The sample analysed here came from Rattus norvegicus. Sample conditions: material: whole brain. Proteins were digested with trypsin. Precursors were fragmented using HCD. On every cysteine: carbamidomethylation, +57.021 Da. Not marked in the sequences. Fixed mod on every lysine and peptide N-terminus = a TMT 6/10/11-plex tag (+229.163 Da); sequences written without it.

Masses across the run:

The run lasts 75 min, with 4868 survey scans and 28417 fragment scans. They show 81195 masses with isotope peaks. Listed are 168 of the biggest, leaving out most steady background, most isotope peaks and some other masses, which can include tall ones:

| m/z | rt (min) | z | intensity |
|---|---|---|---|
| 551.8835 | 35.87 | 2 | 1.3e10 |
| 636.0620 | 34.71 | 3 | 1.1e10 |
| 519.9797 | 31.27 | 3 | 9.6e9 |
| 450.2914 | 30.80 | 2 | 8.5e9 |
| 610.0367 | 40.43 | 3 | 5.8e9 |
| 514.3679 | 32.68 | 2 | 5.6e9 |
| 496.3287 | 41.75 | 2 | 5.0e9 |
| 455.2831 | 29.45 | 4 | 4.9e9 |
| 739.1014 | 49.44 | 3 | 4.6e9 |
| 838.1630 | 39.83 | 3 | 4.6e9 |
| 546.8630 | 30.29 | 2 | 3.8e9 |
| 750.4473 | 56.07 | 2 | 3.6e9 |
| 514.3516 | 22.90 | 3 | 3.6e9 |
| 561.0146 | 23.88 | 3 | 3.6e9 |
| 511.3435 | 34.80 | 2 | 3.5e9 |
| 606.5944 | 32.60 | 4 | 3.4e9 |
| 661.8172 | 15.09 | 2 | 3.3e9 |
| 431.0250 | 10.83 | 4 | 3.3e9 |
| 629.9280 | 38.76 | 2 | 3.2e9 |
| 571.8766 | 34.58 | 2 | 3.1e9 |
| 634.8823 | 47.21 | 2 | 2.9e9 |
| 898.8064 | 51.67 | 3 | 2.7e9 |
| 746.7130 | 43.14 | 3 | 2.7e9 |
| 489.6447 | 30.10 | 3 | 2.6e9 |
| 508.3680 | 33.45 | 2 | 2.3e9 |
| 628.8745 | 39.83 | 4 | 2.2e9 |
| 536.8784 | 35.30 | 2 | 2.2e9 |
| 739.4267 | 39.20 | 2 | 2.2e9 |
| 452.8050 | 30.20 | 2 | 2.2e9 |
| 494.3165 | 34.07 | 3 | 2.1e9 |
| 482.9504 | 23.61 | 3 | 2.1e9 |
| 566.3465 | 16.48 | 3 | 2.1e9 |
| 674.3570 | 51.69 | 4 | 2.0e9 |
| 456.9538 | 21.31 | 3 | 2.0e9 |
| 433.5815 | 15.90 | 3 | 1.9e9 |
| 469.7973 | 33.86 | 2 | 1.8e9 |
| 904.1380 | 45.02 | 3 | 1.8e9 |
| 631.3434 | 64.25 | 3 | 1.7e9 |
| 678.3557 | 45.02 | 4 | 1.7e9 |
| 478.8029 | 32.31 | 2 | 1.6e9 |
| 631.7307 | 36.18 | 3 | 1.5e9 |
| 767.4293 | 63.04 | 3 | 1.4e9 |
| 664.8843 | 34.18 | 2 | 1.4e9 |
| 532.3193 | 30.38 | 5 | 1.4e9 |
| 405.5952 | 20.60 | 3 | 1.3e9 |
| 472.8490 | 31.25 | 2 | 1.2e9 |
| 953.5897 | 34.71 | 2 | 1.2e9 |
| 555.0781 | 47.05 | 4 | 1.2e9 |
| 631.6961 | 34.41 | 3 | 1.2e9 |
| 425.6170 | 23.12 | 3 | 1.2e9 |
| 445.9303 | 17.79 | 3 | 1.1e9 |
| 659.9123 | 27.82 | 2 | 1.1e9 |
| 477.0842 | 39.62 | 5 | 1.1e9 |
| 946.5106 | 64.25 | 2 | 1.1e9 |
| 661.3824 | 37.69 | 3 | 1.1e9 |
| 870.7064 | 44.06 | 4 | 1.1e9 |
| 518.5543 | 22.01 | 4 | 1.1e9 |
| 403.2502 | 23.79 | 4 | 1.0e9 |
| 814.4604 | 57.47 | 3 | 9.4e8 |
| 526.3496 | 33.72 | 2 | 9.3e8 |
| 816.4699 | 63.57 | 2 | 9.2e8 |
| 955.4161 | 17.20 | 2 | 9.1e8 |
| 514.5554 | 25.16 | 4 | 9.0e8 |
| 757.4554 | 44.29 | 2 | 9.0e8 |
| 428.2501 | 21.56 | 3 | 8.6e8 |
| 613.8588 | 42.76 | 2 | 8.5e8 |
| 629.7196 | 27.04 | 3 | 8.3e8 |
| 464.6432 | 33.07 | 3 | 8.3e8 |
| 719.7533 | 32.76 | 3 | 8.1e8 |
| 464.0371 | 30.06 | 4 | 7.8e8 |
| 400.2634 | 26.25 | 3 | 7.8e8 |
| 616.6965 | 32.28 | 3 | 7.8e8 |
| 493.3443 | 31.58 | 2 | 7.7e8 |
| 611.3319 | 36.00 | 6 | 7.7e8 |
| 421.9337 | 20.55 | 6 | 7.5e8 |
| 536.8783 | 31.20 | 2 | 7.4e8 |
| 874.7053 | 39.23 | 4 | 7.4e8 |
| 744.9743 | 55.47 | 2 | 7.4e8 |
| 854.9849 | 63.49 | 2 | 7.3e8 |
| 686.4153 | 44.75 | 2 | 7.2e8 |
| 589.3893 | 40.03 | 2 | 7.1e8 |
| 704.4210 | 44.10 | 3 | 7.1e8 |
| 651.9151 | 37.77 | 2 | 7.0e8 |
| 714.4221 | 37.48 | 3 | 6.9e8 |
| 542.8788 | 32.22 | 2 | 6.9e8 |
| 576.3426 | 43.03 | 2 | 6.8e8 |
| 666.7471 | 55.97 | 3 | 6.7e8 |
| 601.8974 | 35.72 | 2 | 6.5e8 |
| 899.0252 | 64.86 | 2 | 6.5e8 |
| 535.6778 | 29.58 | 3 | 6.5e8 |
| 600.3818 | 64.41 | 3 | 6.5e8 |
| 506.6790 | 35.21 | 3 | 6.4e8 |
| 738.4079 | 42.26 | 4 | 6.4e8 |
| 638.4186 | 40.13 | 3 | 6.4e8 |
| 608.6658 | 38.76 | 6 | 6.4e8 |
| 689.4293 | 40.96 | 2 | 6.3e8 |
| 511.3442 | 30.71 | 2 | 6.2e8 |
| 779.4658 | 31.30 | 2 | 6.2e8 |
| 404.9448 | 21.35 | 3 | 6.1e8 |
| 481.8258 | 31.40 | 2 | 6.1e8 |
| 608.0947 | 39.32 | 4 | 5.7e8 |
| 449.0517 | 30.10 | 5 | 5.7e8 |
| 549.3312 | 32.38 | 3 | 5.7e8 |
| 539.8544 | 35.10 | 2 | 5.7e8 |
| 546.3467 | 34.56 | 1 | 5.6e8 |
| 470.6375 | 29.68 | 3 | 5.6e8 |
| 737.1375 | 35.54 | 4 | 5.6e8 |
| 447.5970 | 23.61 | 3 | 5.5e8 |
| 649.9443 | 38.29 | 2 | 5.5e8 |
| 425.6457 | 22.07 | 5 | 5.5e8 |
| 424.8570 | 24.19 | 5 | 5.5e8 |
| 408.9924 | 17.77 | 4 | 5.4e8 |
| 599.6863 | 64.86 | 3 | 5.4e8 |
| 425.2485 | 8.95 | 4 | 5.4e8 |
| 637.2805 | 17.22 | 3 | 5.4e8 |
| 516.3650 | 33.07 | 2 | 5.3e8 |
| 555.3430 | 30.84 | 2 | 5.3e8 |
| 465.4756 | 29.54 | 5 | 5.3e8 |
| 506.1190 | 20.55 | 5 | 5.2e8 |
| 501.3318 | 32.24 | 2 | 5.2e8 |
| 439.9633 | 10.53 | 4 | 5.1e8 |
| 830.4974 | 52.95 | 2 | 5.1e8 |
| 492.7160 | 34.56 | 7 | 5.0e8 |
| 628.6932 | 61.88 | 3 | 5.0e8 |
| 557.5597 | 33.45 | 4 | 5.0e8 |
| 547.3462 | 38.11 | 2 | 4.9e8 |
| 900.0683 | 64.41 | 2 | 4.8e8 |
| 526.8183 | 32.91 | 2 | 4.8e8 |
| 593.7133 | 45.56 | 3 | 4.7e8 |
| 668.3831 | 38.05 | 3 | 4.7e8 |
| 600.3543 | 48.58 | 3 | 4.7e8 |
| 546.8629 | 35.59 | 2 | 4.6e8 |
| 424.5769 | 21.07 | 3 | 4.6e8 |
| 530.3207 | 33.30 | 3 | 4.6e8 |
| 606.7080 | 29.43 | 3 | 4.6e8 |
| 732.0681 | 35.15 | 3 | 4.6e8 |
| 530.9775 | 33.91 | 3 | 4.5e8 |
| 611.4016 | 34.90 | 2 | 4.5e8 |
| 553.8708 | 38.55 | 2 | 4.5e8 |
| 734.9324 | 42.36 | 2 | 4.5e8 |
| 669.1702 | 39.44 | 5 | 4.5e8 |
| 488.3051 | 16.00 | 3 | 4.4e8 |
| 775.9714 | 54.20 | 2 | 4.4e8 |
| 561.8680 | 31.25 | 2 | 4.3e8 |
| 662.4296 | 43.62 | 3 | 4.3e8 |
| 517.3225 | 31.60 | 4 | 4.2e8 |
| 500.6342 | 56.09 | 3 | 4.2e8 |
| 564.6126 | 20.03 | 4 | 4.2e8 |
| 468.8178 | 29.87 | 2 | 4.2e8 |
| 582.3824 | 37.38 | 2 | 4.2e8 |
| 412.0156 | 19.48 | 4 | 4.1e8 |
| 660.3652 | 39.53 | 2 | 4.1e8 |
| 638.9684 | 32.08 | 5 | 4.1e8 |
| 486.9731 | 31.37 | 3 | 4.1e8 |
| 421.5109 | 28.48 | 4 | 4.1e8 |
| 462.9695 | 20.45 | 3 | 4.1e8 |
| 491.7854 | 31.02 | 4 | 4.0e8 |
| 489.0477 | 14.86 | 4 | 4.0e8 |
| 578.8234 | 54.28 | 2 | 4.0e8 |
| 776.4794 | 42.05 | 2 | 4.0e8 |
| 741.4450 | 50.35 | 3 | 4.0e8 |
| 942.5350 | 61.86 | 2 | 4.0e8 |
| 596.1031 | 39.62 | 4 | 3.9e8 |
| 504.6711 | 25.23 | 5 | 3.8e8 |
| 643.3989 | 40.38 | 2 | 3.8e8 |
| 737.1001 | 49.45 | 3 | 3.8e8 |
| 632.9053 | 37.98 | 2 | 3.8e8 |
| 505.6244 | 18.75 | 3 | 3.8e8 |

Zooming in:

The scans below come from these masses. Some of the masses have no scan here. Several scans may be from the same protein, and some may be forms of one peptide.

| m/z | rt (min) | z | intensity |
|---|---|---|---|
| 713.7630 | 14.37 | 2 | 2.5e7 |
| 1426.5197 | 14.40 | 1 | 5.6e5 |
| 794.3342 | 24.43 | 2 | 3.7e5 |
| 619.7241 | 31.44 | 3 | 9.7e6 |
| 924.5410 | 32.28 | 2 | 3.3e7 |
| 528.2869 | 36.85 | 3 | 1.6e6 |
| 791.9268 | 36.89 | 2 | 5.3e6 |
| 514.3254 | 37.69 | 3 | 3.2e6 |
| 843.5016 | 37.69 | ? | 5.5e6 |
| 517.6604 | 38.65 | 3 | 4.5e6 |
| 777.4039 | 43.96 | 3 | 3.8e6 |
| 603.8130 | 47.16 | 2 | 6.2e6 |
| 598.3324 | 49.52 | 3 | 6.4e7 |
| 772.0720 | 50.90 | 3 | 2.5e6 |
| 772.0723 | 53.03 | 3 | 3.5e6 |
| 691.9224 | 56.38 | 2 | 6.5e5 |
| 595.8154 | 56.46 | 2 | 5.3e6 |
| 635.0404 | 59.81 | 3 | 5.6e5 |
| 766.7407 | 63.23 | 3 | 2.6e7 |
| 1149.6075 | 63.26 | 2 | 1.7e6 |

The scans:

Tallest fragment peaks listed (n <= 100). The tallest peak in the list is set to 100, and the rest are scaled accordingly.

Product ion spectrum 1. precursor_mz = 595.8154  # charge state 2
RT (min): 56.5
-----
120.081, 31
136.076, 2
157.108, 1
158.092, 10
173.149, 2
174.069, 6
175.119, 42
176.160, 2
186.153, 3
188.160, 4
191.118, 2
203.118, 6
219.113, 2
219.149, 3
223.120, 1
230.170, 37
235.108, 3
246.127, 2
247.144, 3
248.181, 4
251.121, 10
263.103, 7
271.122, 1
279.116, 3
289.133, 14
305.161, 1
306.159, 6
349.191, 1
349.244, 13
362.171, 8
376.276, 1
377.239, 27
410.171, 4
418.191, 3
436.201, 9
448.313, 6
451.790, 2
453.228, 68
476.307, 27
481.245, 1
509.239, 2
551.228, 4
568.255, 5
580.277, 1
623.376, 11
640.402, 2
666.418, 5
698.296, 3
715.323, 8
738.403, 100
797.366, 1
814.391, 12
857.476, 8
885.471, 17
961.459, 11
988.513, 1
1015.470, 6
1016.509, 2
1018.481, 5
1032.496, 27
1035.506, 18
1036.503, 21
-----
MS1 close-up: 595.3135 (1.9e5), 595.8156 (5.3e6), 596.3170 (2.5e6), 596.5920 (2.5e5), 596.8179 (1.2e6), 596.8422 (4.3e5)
Ranked matches:
  FVFDFMR	99%
Source protein: WD repeat and FYVE domain-containing protein 3 (Wdfy3, A0A8I6A7K7)
Matched peaks: 120.081 [immonium F] | 157.108 [y1-H2O] | 158.092 [y1-NH3] | 175.119 [y1] | 219.149 [VF-CO internal] | 230.170 [intact tag] | 235.108 [FD-CO internal] | 247.144 [VF internal] | 251.121 [FM-CO internal] | 263.103 [FD internal] | 279.116 [FM internal] | 289.133 [y2-NH3] | 306.159 [y2] | 349.244 [a1] | 362.171 [VFD internal] | 377.239 [b1] | 410.171 [FDF internal] | 436.201 [y3-NH3] | 448.313 [a2] | 453.228 [y3] | 476.307 [b2] | 509.239 [VFDF internal] | 551.228 [y4-NH3] | 568.255 [y4] | 623.376 [b3] | 698.296 [y5-NH3] | 715.323 [y5] | 738.403 [b4] | 797.366 [y6-NH3] | 814.391 [y6] | 857.476 [a5] | 885.471 [b5] | 988.513 [a6] | 1016.509 [b6]

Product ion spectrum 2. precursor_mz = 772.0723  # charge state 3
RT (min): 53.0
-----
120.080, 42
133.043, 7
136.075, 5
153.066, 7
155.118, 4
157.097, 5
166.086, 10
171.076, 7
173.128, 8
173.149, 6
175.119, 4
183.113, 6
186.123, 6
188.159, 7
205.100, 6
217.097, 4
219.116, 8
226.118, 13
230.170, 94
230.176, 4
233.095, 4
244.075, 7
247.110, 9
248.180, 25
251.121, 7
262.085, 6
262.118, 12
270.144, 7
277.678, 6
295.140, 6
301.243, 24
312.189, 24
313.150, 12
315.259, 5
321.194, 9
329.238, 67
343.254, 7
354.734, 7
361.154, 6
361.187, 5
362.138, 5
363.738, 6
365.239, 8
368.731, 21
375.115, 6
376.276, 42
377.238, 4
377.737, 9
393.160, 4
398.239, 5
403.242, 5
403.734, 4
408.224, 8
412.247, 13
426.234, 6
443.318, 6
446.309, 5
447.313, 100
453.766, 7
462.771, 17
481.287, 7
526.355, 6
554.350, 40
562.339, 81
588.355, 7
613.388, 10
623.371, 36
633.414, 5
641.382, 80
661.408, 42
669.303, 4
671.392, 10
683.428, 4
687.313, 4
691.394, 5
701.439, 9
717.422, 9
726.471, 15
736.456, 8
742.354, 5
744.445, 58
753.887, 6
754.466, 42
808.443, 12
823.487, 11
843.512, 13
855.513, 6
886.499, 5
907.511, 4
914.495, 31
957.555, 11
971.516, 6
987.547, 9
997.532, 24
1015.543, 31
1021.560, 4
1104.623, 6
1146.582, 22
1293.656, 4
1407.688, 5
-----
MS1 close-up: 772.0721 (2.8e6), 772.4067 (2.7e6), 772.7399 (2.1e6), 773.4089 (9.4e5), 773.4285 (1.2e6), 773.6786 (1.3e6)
Ranked matches:
  VPQSICTMFNVM[Oxidation]VDAK	99%
Source protein: Calcium-dependent secretion activator 1 (Cadps, Q62717)
Matched peaks: 120.080 [immonium F] | 133.043 [immonium C(cam)] | 205.100 [TM-CO internal] | 219.116 [VM[Oxidation]-CO internal] | 226.118 [PQ internal] | 230.170 [intact tag] | 233.095 [TM internal] | 244.075 [CT-H2O internal] | 247.110 [VM[Oxidation] internal] | 262.085 [CT internal] | 262.118 [FN internal] | 295.140 [PQS-H2O internal] | 301.243 [a1] | 313.150 [PQS internal] | 329.238 [b1] | 361.154 [SIC internal] | 361.187 [FNV internal] | 362.138 [M[Oxidation]VD internal] | 376.276 [y1] | 393.160 [MFN internal] | 426.234 [PQSI internal] | 447.313 [y2] | 526.355 [a3] | 554.350 [b3] | 562.339 [y3] | 613.388 [a4] | 623.371 [b4-H2O] | 641.382 [b4] | 661.408 [y4] | 687.313 [PQSICT internal] | 726.471 [a5] | 736.456 [b5-H2O] | 744.445 [y5-CH4SO] | 754.466 [b5] | 808.443 [y5] | 843.512 [y6-CH4SO] | 886.499 [a6] | 907.511 [y6] | 914.495 [b6] | 957.555 [y7-CH4SO] | 987.547 [a7] | 997.532 [b7-H2O] | 1015.543 [b7] | 1021.560 [y7] | 1104.623 [y8-CH4SO] | 1146.582 [b8] | 1293.656 [b9] | 1407.688 [b10]
Probably mixed in: LASSLPGLAQISNQASGLK (3+), giving 588.355 [b4] | 633.414 [y4] | 701.439 [b5] | 855.513 [b7]

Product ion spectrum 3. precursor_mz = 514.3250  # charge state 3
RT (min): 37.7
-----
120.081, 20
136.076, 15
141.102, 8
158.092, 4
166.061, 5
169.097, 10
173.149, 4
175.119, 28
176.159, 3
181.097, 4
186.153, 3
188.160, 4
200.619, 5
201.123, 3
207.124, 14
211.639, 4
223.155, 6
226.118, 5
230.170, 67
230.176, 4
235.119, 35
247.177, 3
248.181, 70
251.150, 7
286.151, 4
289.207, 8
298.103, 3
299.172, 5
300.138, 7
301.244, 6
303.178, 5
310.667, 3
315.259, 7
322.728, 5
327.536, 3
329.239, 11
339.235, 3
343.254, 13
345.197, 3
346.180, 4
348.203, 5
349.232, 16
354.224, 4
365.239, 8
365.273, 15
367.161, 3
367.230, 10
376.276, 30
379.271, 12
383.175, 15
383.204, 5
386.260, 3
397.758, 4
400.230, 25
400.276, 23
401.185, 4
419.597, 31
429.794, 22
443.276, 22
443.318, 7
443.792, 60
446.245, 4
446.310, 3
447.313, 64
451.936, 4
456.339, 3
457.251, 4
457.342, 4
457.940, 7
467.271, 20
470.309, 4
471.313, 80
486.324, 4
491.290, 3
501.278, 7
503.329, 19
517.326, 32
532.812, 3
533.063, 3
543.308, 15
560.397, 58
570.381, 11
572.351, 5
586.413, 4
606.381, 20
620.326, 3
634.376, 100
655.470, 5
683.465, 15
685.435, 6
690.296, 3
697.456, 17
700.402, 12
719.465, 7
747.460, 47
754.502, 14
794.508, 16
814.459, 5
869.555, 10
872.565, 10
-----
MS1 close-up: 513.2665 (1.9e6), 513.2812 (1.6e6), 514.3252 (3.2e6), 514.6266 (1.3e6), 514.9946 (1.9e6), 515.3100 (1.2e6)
Ranked matches:
  VAAYIPHLAK	99%
Source protein: Glutaminase liver isoform, mitochondrial (Gls2, P28492)
Matched peaks: 136.076 [immonium Y] | 230.170 [intact tag] | 301.244 [a1] | 329.239 [b1] | 348.203 [IPH internal] | 349.232 [y4 2+] | 376.276 [y1] | 397.758 [y5 2+] | 400.276 [b2] | 443.318 [a3] | 447.313 [y2] | 471.313 [b3] | 491.290 [b7 2+] | 560.397 [y3] | 606.381 [a4] | 634.376 [b4] | 697.456 [y4] | 719.465 [a5] | 747.460 [b5] | 794.508 [y5]

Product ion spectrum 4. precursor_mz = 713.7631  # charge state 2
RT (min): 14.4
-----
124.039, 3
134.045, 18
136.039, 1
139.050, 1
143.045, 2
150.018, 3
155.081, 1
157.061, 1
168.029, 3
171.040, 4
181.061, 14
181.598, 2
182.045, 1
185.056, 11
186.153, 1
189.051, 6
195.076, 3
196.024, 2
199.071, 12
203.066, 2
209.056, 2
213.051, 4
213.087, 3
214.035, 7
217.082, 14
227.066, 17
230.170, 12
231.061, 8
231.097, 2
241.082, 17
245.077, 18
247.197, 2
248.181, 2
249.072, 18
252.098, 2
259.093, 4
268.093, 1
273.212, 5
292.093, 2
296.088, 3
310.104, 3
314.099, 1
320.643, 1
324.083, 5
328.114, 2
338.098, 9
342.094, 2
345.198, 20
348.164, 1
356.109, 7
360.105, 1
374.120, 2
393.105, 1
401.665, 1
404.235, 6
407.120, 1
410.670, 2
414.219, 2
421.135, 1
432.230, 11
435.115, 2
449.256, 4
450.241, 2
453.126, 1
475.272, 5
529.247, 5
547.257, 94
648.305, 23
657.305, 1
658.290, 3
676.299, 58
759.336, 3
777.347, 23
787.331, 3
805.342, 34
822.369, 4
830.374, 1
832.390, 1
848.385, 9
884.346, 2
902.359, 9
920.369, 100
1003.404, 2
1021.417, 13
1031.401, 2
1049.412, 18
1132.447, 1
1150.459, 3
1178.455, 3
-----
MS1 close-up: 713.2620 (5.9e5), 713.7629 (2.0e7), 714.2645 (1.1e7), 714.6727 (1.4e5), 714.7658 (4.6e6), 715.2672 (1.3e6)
Ranked matches:
  DSDEEDEEDD	99%
Source protein: Calcium-dependent secretion activator 1 (Cadps, Q62717)
Matched peaks: 134.045 [y1] | 185.056 [SD-H2O internal] | 203.066 [SD internal] | 217.082 [DE-CO internal] | 227.066 [DE-H2O internal] | 230.170 [intact tag] | 231.061 [y2-H2O] | 231.097 [EE-CO internal] | 241.082 [EE-H2O internal] | 245.077 [DE internal] | 249.072 [y2] | 259.093 [EE internal] | 345.198 [b1] | 356.109 [DEE-H2O internal] | 360.105 [y3-H2O] | 374.120 [DEE internal] | 404.235 [a2] | 414.219 [b2-H2O] | 432.230 [b2] | 529.247 [b3-H2O] | 547.257 [b3] | 648.305 [a4] | 658.290 [b4-H2O] | 676.299 [b4] | 777.347 [a5] | 787.331 [b5-H2O] | 805.342 [b5] | 902.359 [b6-H2O] | 920.369 [b6] | 1021.417 [a7] | 1031.401 [b7-H2O] | 1049.412 [b7] | 1150.459 [a8] | 1178.455 [b8]

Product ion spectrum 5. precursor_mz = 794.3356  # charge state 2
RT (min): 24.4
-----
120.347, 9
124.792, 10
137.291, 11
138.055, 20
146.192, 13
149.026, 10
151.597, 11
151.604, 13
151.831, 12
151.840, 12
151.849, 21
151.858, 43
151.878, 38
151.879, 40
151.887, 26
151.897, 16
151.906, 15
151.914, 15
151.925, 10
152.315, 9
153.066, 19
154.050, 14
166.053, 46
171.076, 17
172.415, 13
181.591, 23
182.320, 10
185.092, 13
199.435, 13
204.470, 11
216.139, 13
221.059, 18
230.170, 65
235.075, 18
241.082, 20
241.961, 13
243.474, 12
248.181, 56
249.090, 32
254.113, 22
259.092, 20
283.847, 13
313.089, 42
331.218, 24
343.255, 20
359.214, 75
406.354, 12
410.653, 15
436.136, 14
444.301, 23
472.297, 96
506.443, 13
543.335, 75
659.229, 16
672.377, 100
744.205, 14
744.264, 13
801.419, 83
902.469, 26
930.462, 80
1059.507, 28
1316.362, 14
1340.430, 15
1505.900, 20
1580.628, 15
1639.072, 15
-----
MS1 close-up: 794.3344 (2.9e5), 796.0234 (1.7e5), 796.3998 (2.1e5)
Ranked matches:
  EIAEEEEESM[Oxidation]M[Oxidation]	99%
Source protein: Sodium-dependent proline transporter (Slc6a7, P28573)
Matched peaks: 166.053 [y1] | 230.170 [intact tag] | 249.090 [y2-CH4SO] | 313.089 [y2] | 331.218 [a1] | 359.214 [b1] | 444.301 [a2] | 472.297 [b2] | 543.335 [b3] | 672.377 [b4] | 801.419 [b5] | 902.469 [a6] | 930.462 [b6] | 1059.507 [b7]

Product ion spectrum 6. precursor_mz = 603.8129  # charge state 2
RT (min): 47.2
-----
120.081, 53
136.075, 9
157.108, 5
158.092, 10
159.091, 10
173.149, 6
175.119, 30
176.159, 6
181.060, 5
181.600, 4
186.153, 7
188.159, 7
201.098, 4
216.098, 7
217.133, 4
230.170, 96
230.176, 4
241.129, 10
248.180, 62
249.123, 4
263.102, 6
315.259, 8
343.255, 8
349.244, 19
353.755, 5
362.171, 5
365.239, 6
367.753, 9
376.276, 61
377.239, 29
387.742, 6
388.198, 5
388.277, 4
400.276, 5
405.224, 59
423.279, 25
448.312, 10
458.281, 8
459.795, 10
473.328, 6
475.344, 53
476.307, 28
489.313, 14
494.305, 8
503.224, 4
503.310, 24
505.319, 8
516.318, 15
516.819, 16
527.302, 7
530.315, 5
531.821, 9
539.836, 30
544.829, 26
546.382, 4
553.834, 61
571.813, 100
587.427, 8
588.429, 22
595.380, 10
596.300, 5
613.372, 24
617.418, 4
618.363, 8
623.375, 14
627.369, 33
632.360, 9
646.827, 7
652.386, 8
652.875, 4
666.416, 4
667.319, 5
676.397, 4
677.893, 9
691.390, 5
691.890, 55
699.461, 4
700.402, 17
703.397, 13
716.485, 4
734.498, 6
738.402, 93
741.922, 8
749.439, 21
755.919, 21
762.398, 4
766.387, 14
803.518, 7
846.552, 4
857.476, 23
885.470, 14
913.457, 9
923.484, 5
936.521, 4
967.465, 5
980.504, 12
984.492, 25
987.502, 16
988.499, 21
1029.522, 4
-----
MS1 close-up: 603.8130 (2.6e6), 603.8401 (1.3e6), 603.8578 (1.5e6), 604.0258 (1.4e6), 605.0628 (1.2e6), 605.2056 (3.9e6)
Relative to scan 1, the neutral mass is about 16.00 Da heavier. Recurring here: scan 1's b1, b2, b3, b4, b5 and y1.
Ranked matches:
  FVFDFM[Oxidation]R	98%
Source protein: WD repeat and FYVE domain-containing protein 3 (Wdfy3, A0A8I6A7K7)
Matched peaks: 120.081 [immonium F] | 157.108 [y1-H2O] | 158.092 [y1-NH3] | 175.119 [y1] | 230.170 [intact tag] | 349.244 [a1] | 377.239 [b1] | 405.224 [y3-CH4SO] | 448.312 [a2] | 476.307 [b2] | 571.813 [prec-CH4SO 2+] | 595.380 [a3] | 623.375 [b3] | 667.319 [y5-CH4SO] | 738.402 [b4] | 766.387 [y6-CH4SO] | 857.476 [a5] | 885.470 [b5]

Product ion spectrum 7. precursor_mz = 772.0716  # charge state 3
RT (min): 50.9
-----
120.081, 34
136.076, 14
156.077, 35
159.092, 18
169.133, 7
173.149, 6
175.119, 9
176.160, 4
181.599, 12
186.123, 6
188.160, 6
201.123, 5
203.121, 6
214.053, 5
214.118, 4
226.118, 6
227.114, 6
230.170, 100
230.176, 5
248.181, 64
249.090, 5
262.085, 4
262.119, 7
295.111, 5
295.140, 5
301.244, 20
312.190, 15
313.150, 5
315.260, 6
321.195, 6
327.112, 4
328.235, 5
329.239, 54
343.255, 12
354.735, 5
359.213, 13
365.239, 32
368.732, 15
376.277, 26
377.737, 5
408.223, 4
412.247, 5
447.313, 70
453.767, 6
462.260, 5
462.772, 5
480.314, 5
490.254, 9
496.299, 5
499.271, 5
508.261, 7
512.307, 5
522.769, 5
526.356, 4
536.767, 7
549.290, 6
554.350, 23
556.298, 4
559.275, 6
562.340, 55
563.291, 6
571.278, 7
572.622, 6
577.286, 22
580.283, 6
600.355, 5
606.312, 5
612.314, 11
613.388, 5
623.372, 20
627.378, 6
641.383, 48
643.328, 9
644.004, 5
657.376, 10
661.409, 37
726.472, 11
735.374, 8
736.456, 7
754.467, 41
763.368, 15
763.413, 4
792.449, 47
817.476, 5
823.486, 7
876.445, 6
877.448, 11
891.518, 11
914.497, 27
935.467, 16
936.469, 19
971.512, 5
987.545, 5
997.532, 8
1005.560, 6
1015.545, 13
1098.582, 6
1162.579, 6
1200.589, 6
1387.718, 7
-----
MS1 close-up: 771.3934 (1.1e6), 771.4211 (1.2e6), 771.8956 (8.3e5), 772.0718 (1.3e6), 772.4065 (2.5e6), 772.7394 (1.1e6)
The same precursor as scan 2, but 2 min earlier. A modification may sit on another residue here, which would move the fragments between the two sites. Recurring here: scan 2's b4, b5, b6, b7, y1, y2, y3 and y4.
Ranked matches:
  VPQSICTM[Oxidation]FNVMVDAK	99%
Source protein: Calcium-dependent secretion activator 1 (Cadps, Q62717)
Matched peaks: 120.081 [immonium F] | 186.123 [NV-CO internal] | 201.123 [SI internal] | 214.118 [NV internal] | 226.118 [PQ internal] | 230.170 [intact tag] | 249.090 [TM[Oxidation] internal] | 262.085 [CT internal] | 262.119 [FN internal] | 295.111 [M[Oxidation]F internal] | 295.140 [PQS-H2O internal] | 301.244 [a1] | 313.150 [PQS internal] | 329.239 [b1] | 376.277 [y1] | 447.313 [y2] | 526.356 [a3] | 554.350 [b3] | 562.340 [y3] | 613.388 [a4] | 623.372 [b4-H2O] | 641.383 [b4] | 661.409 [y4] | 726.472 [a5] | 736.456 [b5-H2O] | 754.467 [b5] | 792.449 [y5] | 891.518 [y6] | 914.497 [b6] | 987.545 [y7-H2O] | 997.532 [b7-H2O] | 1005.560 [y7] | 1015.545 [b7] | 1098.582 [b8-CH4SO] | 1162.579 [b8]

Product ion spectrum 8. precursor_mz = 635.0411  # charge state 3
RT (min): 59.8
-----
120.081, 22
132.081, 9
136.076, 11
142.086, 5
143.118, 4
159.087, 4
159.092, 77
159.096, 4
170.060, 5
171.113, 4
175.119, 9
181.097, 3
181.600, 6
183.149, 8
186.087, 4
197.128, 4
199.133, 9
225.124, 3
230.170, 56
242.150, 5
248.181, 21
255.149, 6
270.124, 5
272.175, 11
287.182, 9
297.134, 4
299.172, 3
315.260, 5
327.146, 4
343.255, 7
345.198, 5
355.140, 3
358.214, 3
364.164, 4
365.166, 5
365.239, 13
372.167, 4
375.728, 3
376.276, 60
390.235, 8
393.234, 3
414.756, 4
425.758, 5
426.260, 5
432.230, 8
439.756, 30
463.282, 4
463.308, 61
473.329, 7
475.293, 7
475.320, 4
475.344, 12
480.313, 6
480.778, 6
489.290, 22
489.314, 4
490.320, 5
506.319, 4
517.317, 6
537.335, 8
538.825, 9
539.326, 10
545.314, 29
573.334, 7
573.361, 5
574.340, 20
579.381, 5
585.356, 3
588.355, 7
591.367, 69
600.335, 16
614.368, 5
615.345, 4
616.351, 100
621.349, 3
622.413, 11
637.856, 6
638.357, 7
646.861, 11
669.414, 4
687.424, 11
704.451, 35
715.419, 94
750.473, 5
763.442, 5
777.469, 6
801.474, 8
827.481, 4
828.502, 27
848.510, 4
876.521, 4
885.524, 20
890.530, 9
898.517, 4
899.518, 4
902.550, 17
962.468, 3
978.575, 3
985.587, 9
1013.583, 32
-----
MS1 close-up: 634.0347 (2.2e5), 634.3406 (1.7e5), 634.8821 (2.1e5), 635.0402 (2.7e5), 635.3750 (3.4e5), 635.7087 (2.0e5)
Ranked matches:
  DSLAVLGQWIQSK	99%
Source protein: Metalloendopeptidase OMA1, mitochondrial (Oma1, D3ZS74)
Matched peaks: 143.118 [AV-CO internal] | 159.092 [immonium W] | 171.113 [AV internal] | 186.087 [GQ internal] | 230.170 [intact tag] | 242.150 [IQ internal] | 287.182 [y3-H2O 2+] | 299.172 [LGQ internal] | 345.198 [b1] | 372.167 [GQW internal] | 376.276 [y1] | 432.230 [b2] | 463.308 [y2] | 517.317 [a3] | 545.314 [b3] | 573.361 [y3-H2O] | 574.340 [y3-NH3] | 588.355 [a4] | 591.367 [y3] | 616.351 [b4] | 687.424 [y4-NH3] | 704.451 [y4] | 715.419 [b5] | 828.502 [b6] | 885.524 [b7] | 890.530 [y5] | 985.587 [a8] | 1013.583 [b8]

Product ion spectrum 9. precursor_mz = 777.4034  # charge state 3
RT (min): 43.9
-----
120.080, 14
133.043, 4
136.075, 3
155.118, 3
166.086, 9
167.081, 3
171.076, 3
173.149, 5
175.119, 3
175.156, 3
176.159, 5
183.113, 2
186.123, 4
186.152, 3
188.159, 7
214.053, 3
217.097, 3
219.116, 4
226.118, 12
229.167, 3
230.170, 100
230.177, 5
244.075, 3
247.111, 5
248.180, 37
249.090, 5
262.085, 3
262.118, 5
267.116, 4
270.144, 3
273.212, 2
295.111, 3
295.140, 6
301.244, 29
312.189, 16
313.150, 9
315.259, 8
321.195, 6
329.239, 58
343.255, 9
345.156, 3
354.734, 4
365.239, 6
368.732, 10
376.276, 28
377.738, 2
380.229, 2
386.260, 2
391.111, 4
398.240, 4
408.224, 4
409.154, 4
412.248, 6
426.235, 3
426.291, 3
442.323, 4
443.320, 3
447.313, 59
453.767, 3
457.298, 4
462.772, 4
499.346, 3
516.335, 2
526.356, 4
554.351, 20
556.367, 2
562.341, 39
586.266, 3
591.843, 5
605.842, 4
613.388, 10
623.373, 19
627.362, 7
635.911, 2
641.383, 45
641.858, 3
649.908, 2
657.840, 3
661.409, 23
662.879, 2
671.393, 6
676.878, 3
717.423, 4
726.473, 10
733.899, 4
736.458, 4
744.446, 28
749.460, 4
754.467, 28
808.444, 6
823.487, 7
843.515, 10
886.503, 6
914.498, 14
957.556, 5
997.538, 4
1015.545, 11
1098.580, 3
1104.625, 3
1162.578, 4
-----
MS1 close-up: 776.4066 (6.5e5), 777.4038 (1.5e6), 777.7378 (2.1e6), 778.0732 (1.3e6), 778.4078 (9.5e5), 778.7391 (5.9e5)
Compared with scan 2, the neutral mass is about 15.99 Da heavier. Recurring here: scan 2's b5, b6, b7, y1, y2, y3, y4 and y5. Shifted by that mass: scan 2's b8 to 1162.578.
Ranked matches:
  VPQSICTM[Oxidation]FNVM[Oxidation]VDAK	99%
Source protein: Calcium-dependent secretion activator 1 (Cadps, Q62717)
Matched peaks: 120.080 [immonium F] | 133.043 [immonium C(cam)] | 219.116 [VM[Oxidation]-CO internal] | 226.118 [PQ internal] | 230.170 [intact tag] | 244.075 [CT-H2O internal] | 247.111 [VM[Oxidation] internal] | 249.090 [TM[Oxidation] internal] | 262.085 [CT internal] | 262.118 [FN internal] | 267.116 [M[Oxidation]F-CO internal] | 295.111 [M[Oxidation]F internal] | 295.140 [PQS-H2O internal] | 301.244 [a1] | 313.150 [PQS internal] | 329.239 [b1] | 376.276 [y1] | 409.154 [M[Oxidation]FN internal] | 426.235 [PQSI internal] | 426.291 [b2] | 447.313 [y2] | 526.356 [a3] | 554.351 [b3] | 562.341 [y3] | 586.266 [PQSIC internal] | 613.388 [a4] | 623.373 [b4-H2O] | 641.383 [b4] | 661.409 [y4] | 726.473 [a5] | 736.458 [b5-H2O] | 744.446 [y5-CH4SO] | 754.467 [b5] | 808.444 [y5] | 843.515 [y6-CH4SO] | 886.503 [a6] | 914.498 [b6] | 957.556 [y7-CH4SO] | 997.538 [b7-H2O] | 1015.545 [b7] | 1098.580 [b8-CH4SO] | 1104.625 [y8-CH4SO] | 1162.578 [b8]

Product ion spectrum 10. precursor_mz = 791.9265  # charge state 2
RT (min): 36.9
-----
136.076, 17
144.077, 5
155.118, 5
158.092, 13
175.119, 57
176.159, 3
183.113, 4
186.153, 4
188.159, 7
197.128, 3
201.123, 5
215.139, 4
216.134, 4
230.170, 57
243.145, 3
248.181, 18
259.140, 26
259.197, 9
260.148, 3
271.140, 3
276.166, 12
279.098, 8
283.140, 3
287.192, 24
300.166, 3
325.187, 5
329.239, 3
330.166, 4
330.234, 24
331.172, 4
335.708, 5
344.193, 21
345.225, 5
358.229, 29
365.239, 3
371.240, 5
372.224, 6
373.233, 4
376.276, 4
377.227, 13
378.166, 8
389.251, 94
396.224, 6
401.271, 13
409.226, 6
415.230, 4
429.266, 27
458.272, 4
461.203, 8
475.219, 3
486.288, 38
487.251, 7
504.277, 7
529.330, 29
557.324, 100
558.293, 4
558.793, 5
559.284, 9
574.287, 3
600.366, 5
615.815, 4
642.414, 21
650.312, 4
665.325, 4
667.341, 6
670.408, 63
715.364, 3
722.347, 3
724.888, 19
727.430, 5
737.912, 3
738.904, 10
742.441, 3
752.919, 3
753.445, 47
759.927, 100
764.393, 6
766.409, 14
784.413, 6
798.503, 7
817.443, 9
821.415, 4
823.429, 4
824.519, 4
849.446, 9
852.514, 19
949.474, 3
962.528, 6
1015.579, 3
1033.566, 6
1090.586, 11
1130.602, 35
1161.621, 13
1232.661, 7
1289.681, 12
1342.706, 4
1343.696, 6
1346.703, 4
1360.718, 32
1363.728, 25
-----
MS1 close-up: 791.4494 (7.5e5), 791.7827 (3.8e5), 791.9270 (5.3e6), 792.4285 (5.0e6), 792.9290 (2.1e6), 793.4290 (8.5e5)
Ranked matches:
  GAAGALM[Oxidation]VYDITR	99%
Source protein: Ras-related protein Rab-14 (Rab14, P61107)
Matched peaks: 136.076 [immonium Y] | 158.092 [y1-NH3] | 175.119 [y1] | 197.128 [IT-H2O internal] | 215.139 [IT internal] | 230.170 [intact tag] | 259.140 [y2-NH3] | 259.197 [a1] | 271.140 [AAGA internal] | 276.166 [y2] | 279.098 [YD internal] | 287.192 [b1] | 330.166 [DIT internal] | 330.234 [a2] | 358.229 [b2] | 371.240 [y3-H2O] | 372.224 [y3-NH3] | 378.166 [VYD internal] | 389.251 [y3] | 401.271 [a3] | 429.266 [b3] | 486.288 [b4] | 487.251 [y4-NH3] | 504.277 [y4] | 529.330 [a5] | 557.324 [b5] | 642.414 [a6] | 650.312 [y5-NH3] | 667.341 [y5] | 670.408 [b6] | 753.445 [b7-CH4SO] | 759.927 [prec-CH4SO 2+] | 766.409 [y6] | 817.443 [b7] | 849.446 [y7-CH4SO] | 852.514 [b8-CH4SO] | 962.528 [y8-CH4SO] | 1015.579 [b9-CH4SO] | 1033.566 [y9-CH4SO] | 1090.586 [y10-CH4SO] | 1130.602 [b10-CH4SO] | 1161.621 [y11-CH4SO] | 1232.661 [y12-CH4SO] | 1289.681 [b11-H2O]

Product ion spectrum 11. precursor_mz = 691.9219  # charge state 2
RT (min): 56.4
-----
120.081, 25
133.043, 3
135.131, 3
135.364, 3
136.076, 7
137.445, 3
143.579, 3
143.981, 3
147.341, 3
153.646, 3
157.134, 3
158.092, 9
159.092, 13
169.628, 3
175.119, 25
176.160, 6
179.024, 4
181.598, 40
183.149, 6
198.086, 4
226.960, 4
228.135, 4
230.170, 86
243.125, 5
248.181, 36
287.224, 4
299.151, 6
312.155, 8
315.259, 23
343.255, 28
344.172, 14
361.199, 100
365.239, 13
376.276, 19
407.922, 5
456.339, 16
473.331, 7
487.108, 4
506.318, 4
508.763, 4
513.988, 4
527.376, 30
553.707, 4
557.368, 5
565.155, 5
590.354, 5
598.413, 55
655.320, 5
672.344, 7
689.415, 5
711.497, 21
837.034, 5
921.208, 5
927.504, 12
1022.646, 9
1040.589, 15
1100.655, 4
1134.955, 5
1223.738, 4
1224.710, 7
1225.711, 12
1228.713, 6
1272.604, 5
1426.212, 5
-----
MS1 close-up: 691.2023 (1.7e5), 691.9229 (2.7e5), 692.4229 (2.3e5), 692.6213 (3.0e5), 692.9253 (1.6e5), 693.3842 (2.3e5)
Ranked matches:
  ILAALPVDWR	99%
Source protein: Solute carrier family 29 member 4 (Slc29a4, F1M2Y4)
Matched peaks: 158.092 [y1-NH3] | 159.092 [immonium W] | 175.119 [y1] | 230.170 [intact tag] | 312.155 [PVD internal] | 315.259 [a1] | 343.255 [b1] | 344.172 [y2-NH3] | 361.199 [y2] | 456.339 [b2] | 527.376 [b3] | 598.413 [b4] | 655.320 [y5-NH3] | 672.344 [y5] | 711.497 [b5] | 927.504 [y8] | 1022.646 [b8] | 1040.589 [y9]

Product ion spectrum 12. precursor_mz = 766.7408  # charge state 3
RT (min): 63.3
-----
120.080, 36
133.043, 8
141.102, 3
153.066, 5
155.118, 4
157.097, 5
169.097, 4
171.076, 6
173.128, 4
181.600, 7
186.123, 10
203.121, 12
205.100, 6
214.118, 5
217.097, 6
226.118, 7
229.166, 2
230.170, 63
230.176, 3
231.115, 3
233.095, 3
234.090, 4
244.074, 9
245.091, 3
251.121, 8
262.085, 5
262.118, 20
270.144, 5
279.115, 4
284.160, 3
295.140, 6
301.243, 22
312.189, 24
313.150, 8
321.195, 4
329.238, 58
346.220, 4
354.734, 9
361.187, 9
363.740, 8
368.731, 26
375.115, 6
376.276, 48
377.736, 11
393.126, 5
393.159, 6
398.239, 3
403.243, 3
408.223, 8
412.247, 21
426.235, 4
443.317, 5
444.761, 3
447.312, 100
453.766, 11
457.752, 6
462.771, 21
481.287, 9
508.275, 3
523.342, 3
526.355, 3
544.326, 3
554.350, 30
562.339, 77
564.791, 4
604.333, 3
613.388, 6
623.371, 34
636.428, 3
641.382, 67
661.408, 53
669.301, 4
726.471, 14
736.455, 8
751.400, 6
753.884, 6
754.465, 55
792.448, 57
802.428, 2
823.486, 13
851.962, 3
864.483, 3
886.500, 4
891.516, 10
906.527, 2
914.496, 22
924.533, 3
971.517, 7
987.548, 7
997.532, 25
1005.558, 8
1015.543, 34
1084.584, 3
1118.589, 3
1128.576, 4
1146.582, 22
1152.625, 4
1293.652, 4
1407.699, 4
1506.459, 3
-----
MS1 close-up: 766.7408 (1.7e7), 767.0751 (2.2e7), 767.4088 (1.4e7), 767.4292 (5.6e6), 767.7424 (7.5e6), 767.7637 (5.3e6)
Against scan 7, this peptide measures about 15.99 Da lighter. Shared peaks include that scan's b7, y1, y2, y3, y4, y5, y6 and y7. Shifted by that mass: scan 7's b8 to 1146.582.
Ranked matches:
  VPQSICTMFNVMVDAK	99%
Source protein: Calcium-dependent secretion activator 1 (Cadps, Q62717)
Matched peaks: 120.080 [immonium F] | 133.043 [immonium C(cam)] | 186.123 [NV-CO internal] | 203.121 [VM-CO internal] | 205.100 [TM-CO internal] | 214.118 [NV internal] | 226.118 [PQ internal] | 230.170 [intact tag] | 231.115 [VM internal] | 233.095 [TM internal] | 234.090 [CT-CO internal] | 244.074 [CT-H2O internal] | 251.121 [MF-CO internal] | 262.085 [CT internal] | 262.118 [FN internal] | 279.115 [MF internal] | 295.140 [PQS-H2O internal] | 301.243 [a1] | 313.150 [PQS internal] | 329.238 [b1] | 361.187 [FNV internal] | 375.115 [CTM-H2O internal] | 376.276 [y1] | 393.126 [CTM internal] | 393.159 [MFN internal] | 426.235 [PQSI internal] | 447.312 [y2] | 526.355 [a3] | 544.326 [y3-H2O] | 554.350 [b3] | 562.339 [y3] | 613.388 [a4] | 623.371 [b4-H2O] | 641.382 [b4] | 661.408 [y4] | 726.471 [a5] | 736.455 [b5-H2O] | 754.465 [b5] | 792.448 [y5] | 886.500 [a6] | 891.516 [y6] | 914.496 [b6] | 987.548 [y7-H2O] | 997.532 [b7-H2O] | 1005.558 [y7] | 1015.543 [b7] | 1118.589 [a8] | 1128.576 [b8-H2O] | 1146.582 [b8] | 1152.625 [y8] | 1293.652 [b9] | 1407.699 [b10]
Probably mixed in: MAATFIGNSTAIQELFK (3+), giving 523.342 [y2] | 604.333 [b4] | 636.428 [y3] | 751.400 [b5] | 864.483 [b6]

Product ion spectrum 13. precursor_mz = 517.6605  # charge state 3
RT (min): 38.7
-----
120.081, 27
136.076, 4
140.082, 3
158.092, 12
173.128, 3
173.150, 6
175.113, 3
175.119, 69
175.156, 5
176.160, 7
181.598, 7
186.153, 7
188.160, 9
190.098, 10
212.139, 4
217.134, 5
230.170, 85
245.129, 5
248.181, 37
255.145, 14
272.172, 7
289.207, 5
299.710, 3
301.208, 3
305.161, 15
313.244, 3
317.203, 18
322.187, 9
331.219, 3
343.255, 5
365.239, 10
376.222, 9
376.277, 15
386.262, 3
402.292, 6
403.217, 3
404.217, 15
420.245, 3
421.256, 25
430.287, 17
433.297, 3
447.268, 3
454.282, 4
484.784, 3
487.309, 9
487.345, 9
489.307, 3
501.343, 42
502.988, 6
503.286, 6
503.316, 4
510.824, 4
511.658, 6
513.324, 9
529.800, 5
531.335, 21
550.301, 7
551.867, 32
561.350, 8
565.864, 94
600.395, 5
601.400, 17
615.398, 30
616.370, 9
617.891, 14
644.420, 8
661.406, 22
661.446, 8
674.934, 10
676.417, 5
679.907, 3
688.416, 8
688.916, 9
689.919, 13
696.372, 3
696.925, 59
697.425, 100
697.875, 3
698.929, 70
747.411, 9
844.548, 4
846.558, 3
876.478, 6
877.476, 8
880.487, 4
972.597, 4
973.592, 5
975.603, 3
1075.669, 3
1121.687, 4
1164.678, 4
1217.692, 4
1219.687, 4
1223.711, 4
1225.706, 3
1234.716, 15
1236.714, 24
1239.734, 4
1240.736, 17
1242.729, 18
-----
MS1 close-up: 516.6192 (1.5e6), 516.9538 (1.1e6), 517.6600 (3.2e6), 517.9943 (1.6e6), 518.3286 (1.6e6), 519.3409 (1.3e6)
Ranked matches:
  SLTLKEVFR	99%
Source protein: Guanine deaminase (Gda, Q9WTT6)
Matched peaks: 120.081 [immonium F] | 158.092 [y1-NH3] | 175.119 [y1] | 230.170 [intact tag] | 289.207 [a1] | 305.161 [y2-NH3] | 317.203 [b1] | 322.187 [y2] | 402.292 [a2] | 421.256 [y3] | 430.287 [b2] | 454.282 [y5 2+] | 501.343 [b5 2+] | 510.824 [y6 2+] | 511.658 [prec-H2O 3+] | 513.324 [b3-H2O] | 531.335 [b3] | 550.301 [y4] | 561.350 [y7 2+] | 565.864 [b6 2+] | 600.395 [LKE internal] | 615.398 [b7 2+] | 617.891 [y8 2+] | 644.420 [b4] | 1121.687 [y7]

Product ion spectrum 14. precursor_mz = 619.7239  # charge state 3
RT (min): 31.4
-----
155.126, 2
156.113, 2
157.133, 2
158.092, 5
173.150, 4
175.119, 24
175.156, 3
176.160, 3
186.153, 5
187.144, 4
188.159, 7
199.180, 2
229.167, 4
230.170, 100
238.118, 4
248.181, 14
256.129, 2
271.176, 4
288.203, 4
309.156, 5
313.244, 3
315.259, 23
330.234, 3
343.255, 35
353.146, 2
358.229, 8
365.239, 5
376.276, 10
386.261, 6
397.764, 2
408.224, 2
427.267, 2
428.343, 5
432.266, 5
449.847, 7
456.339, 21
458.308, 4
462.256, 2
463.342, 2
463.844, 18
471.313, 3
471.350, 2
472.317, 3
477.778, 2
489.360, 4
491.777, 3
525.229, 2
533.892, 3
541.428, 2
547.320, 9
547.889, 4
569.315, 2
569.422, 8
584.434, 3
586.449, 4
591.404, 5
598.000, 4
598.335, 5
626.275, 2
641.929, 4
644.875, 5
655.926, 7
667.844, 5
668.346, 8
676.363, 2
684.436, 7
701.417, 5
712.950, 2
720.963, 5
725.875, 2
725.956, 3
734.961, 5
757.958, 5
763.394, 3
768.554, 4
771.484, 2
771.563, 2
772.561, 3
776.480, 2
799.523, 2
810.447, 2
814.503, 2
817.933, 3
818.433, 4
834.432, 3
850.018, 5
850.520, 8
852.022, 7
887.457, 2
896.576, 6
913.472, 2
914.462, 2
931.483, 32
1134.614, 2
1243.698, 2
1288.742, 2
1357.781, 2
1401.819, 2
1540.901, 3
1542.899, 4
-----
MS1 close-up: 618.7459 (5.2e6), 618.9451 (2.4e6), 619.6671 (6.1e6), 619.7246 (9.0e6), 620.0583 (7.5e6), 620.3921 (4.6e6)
Ranked matches:
  LIIKPASEGTTLR	99%
Source protein: Double-strand break repair protein MRE11 (Mre11, Q9JIM0)
Matched peaks: 158.092 [y1-NH3] | 175.119 [y1] | 230.170 [intact tag] | 238.118 [PAS-H2O internal] | 256.129 [PAS internal] | 271.176 [y2-NH3] | 288.203 [y2] | 315.259 [a1] | 343.255 [b1] | 428.343 [a2] | 456.339 [b2] | 463.844 [b4 2+] | 471.350 [IK internal] | 541.428 [a3] | 547.320 [y5] | 547.889 [b6 2+] | 569.422 [b3] | 584.434 [IIK internal] | 591.404 [b7 2+] | 644.875 [y10 2+] | 655.926 [b8 2+] | 676.363 [y6] | 684.436 [b9 2+] | 701.417 [y11 2+] | 725.956 [b10-H2O 2+] | 734.961 [b10 2+] | 757.958 [y12 2+] | 763.394 [y7] | 776.480 [b11-H2O 2+] | 834.432 [y8] | 913.472 [y9-H2O] | 914.462 [y9-NH3] | 931.483 [y9] | 1288.742 [y10] | 1401.819 [y11]

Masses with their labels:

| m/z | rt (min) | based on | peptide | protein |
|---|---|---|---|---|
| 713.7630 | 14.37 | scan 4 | DSDEEDEEDD | Cadps |
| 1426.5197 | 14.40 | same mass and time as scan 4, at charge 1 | DSDEEDEEDD | Cadps |
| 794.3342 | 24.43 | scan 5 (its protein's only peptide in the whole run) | EIAEEEEESM[Oxidation]M[Oxidation] | Slc6a7 (rests on one peptide) |
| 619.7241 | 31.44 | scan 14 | LIIKPASEGTTLR | Mre11 |
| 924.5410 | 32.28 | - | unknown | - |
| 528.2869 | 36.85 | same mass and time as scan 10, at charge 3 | GAAGALM[Oxidation]VYDITR | Rab14 |
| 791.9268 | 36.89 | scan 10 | GAAGALM[Oxidation]VYDITR | Rab14 |
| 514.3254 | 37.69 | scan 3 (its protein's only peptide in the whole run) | VAAYIPHLAK | Gls2 (rests on one peptide) |
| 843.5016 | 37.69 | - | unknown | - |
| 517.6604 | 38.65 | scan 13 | SLTLKEVFR | Gda |
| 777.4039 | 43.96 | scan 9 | VPQSICTM[Oxidation]FNVM[Oxidation]VDAK | Cadps |
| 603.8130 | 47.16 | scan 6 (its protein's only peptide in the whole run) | FVFDFM[Oxidation]R | Wdfy3 (rests on one peptide) |
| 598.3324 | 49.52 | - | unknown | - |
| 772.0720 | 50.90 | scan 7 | VPQSICTM[Oxidation]FNVMVDAK | Cadps |
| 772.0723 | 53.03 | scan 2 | VPQSICTMFNVM[Oxidation]VDAK | Cadps |
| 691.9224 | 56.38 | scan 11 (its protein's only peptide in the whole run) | ILAALPVDWR | Slc29a4 (rests on one peptide) |
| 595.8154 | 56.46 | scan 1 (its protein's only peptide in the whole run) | FVFDFMR | Wdfy3 (rests on one peptide) |
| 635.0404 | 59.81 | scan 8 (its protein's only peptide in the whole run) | DSLAVLGQWIQSK | Oma1 (rests on one peptide) |
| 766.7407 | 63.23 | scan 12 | VPQSICTMFNVMVDAK | Cadps |
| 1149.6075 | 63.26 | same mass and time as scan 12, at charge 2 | VPQSICTMFNVMVDAK | Cadps |

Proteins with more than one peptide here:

- Scans 2, 4, 7, 9 and 12: 2 peptides of Calcium-dependent secretion activator 1 (Cadps, Q62717). These scans cover residues 1066-1081 and 1280-1289 of its 1289 residues.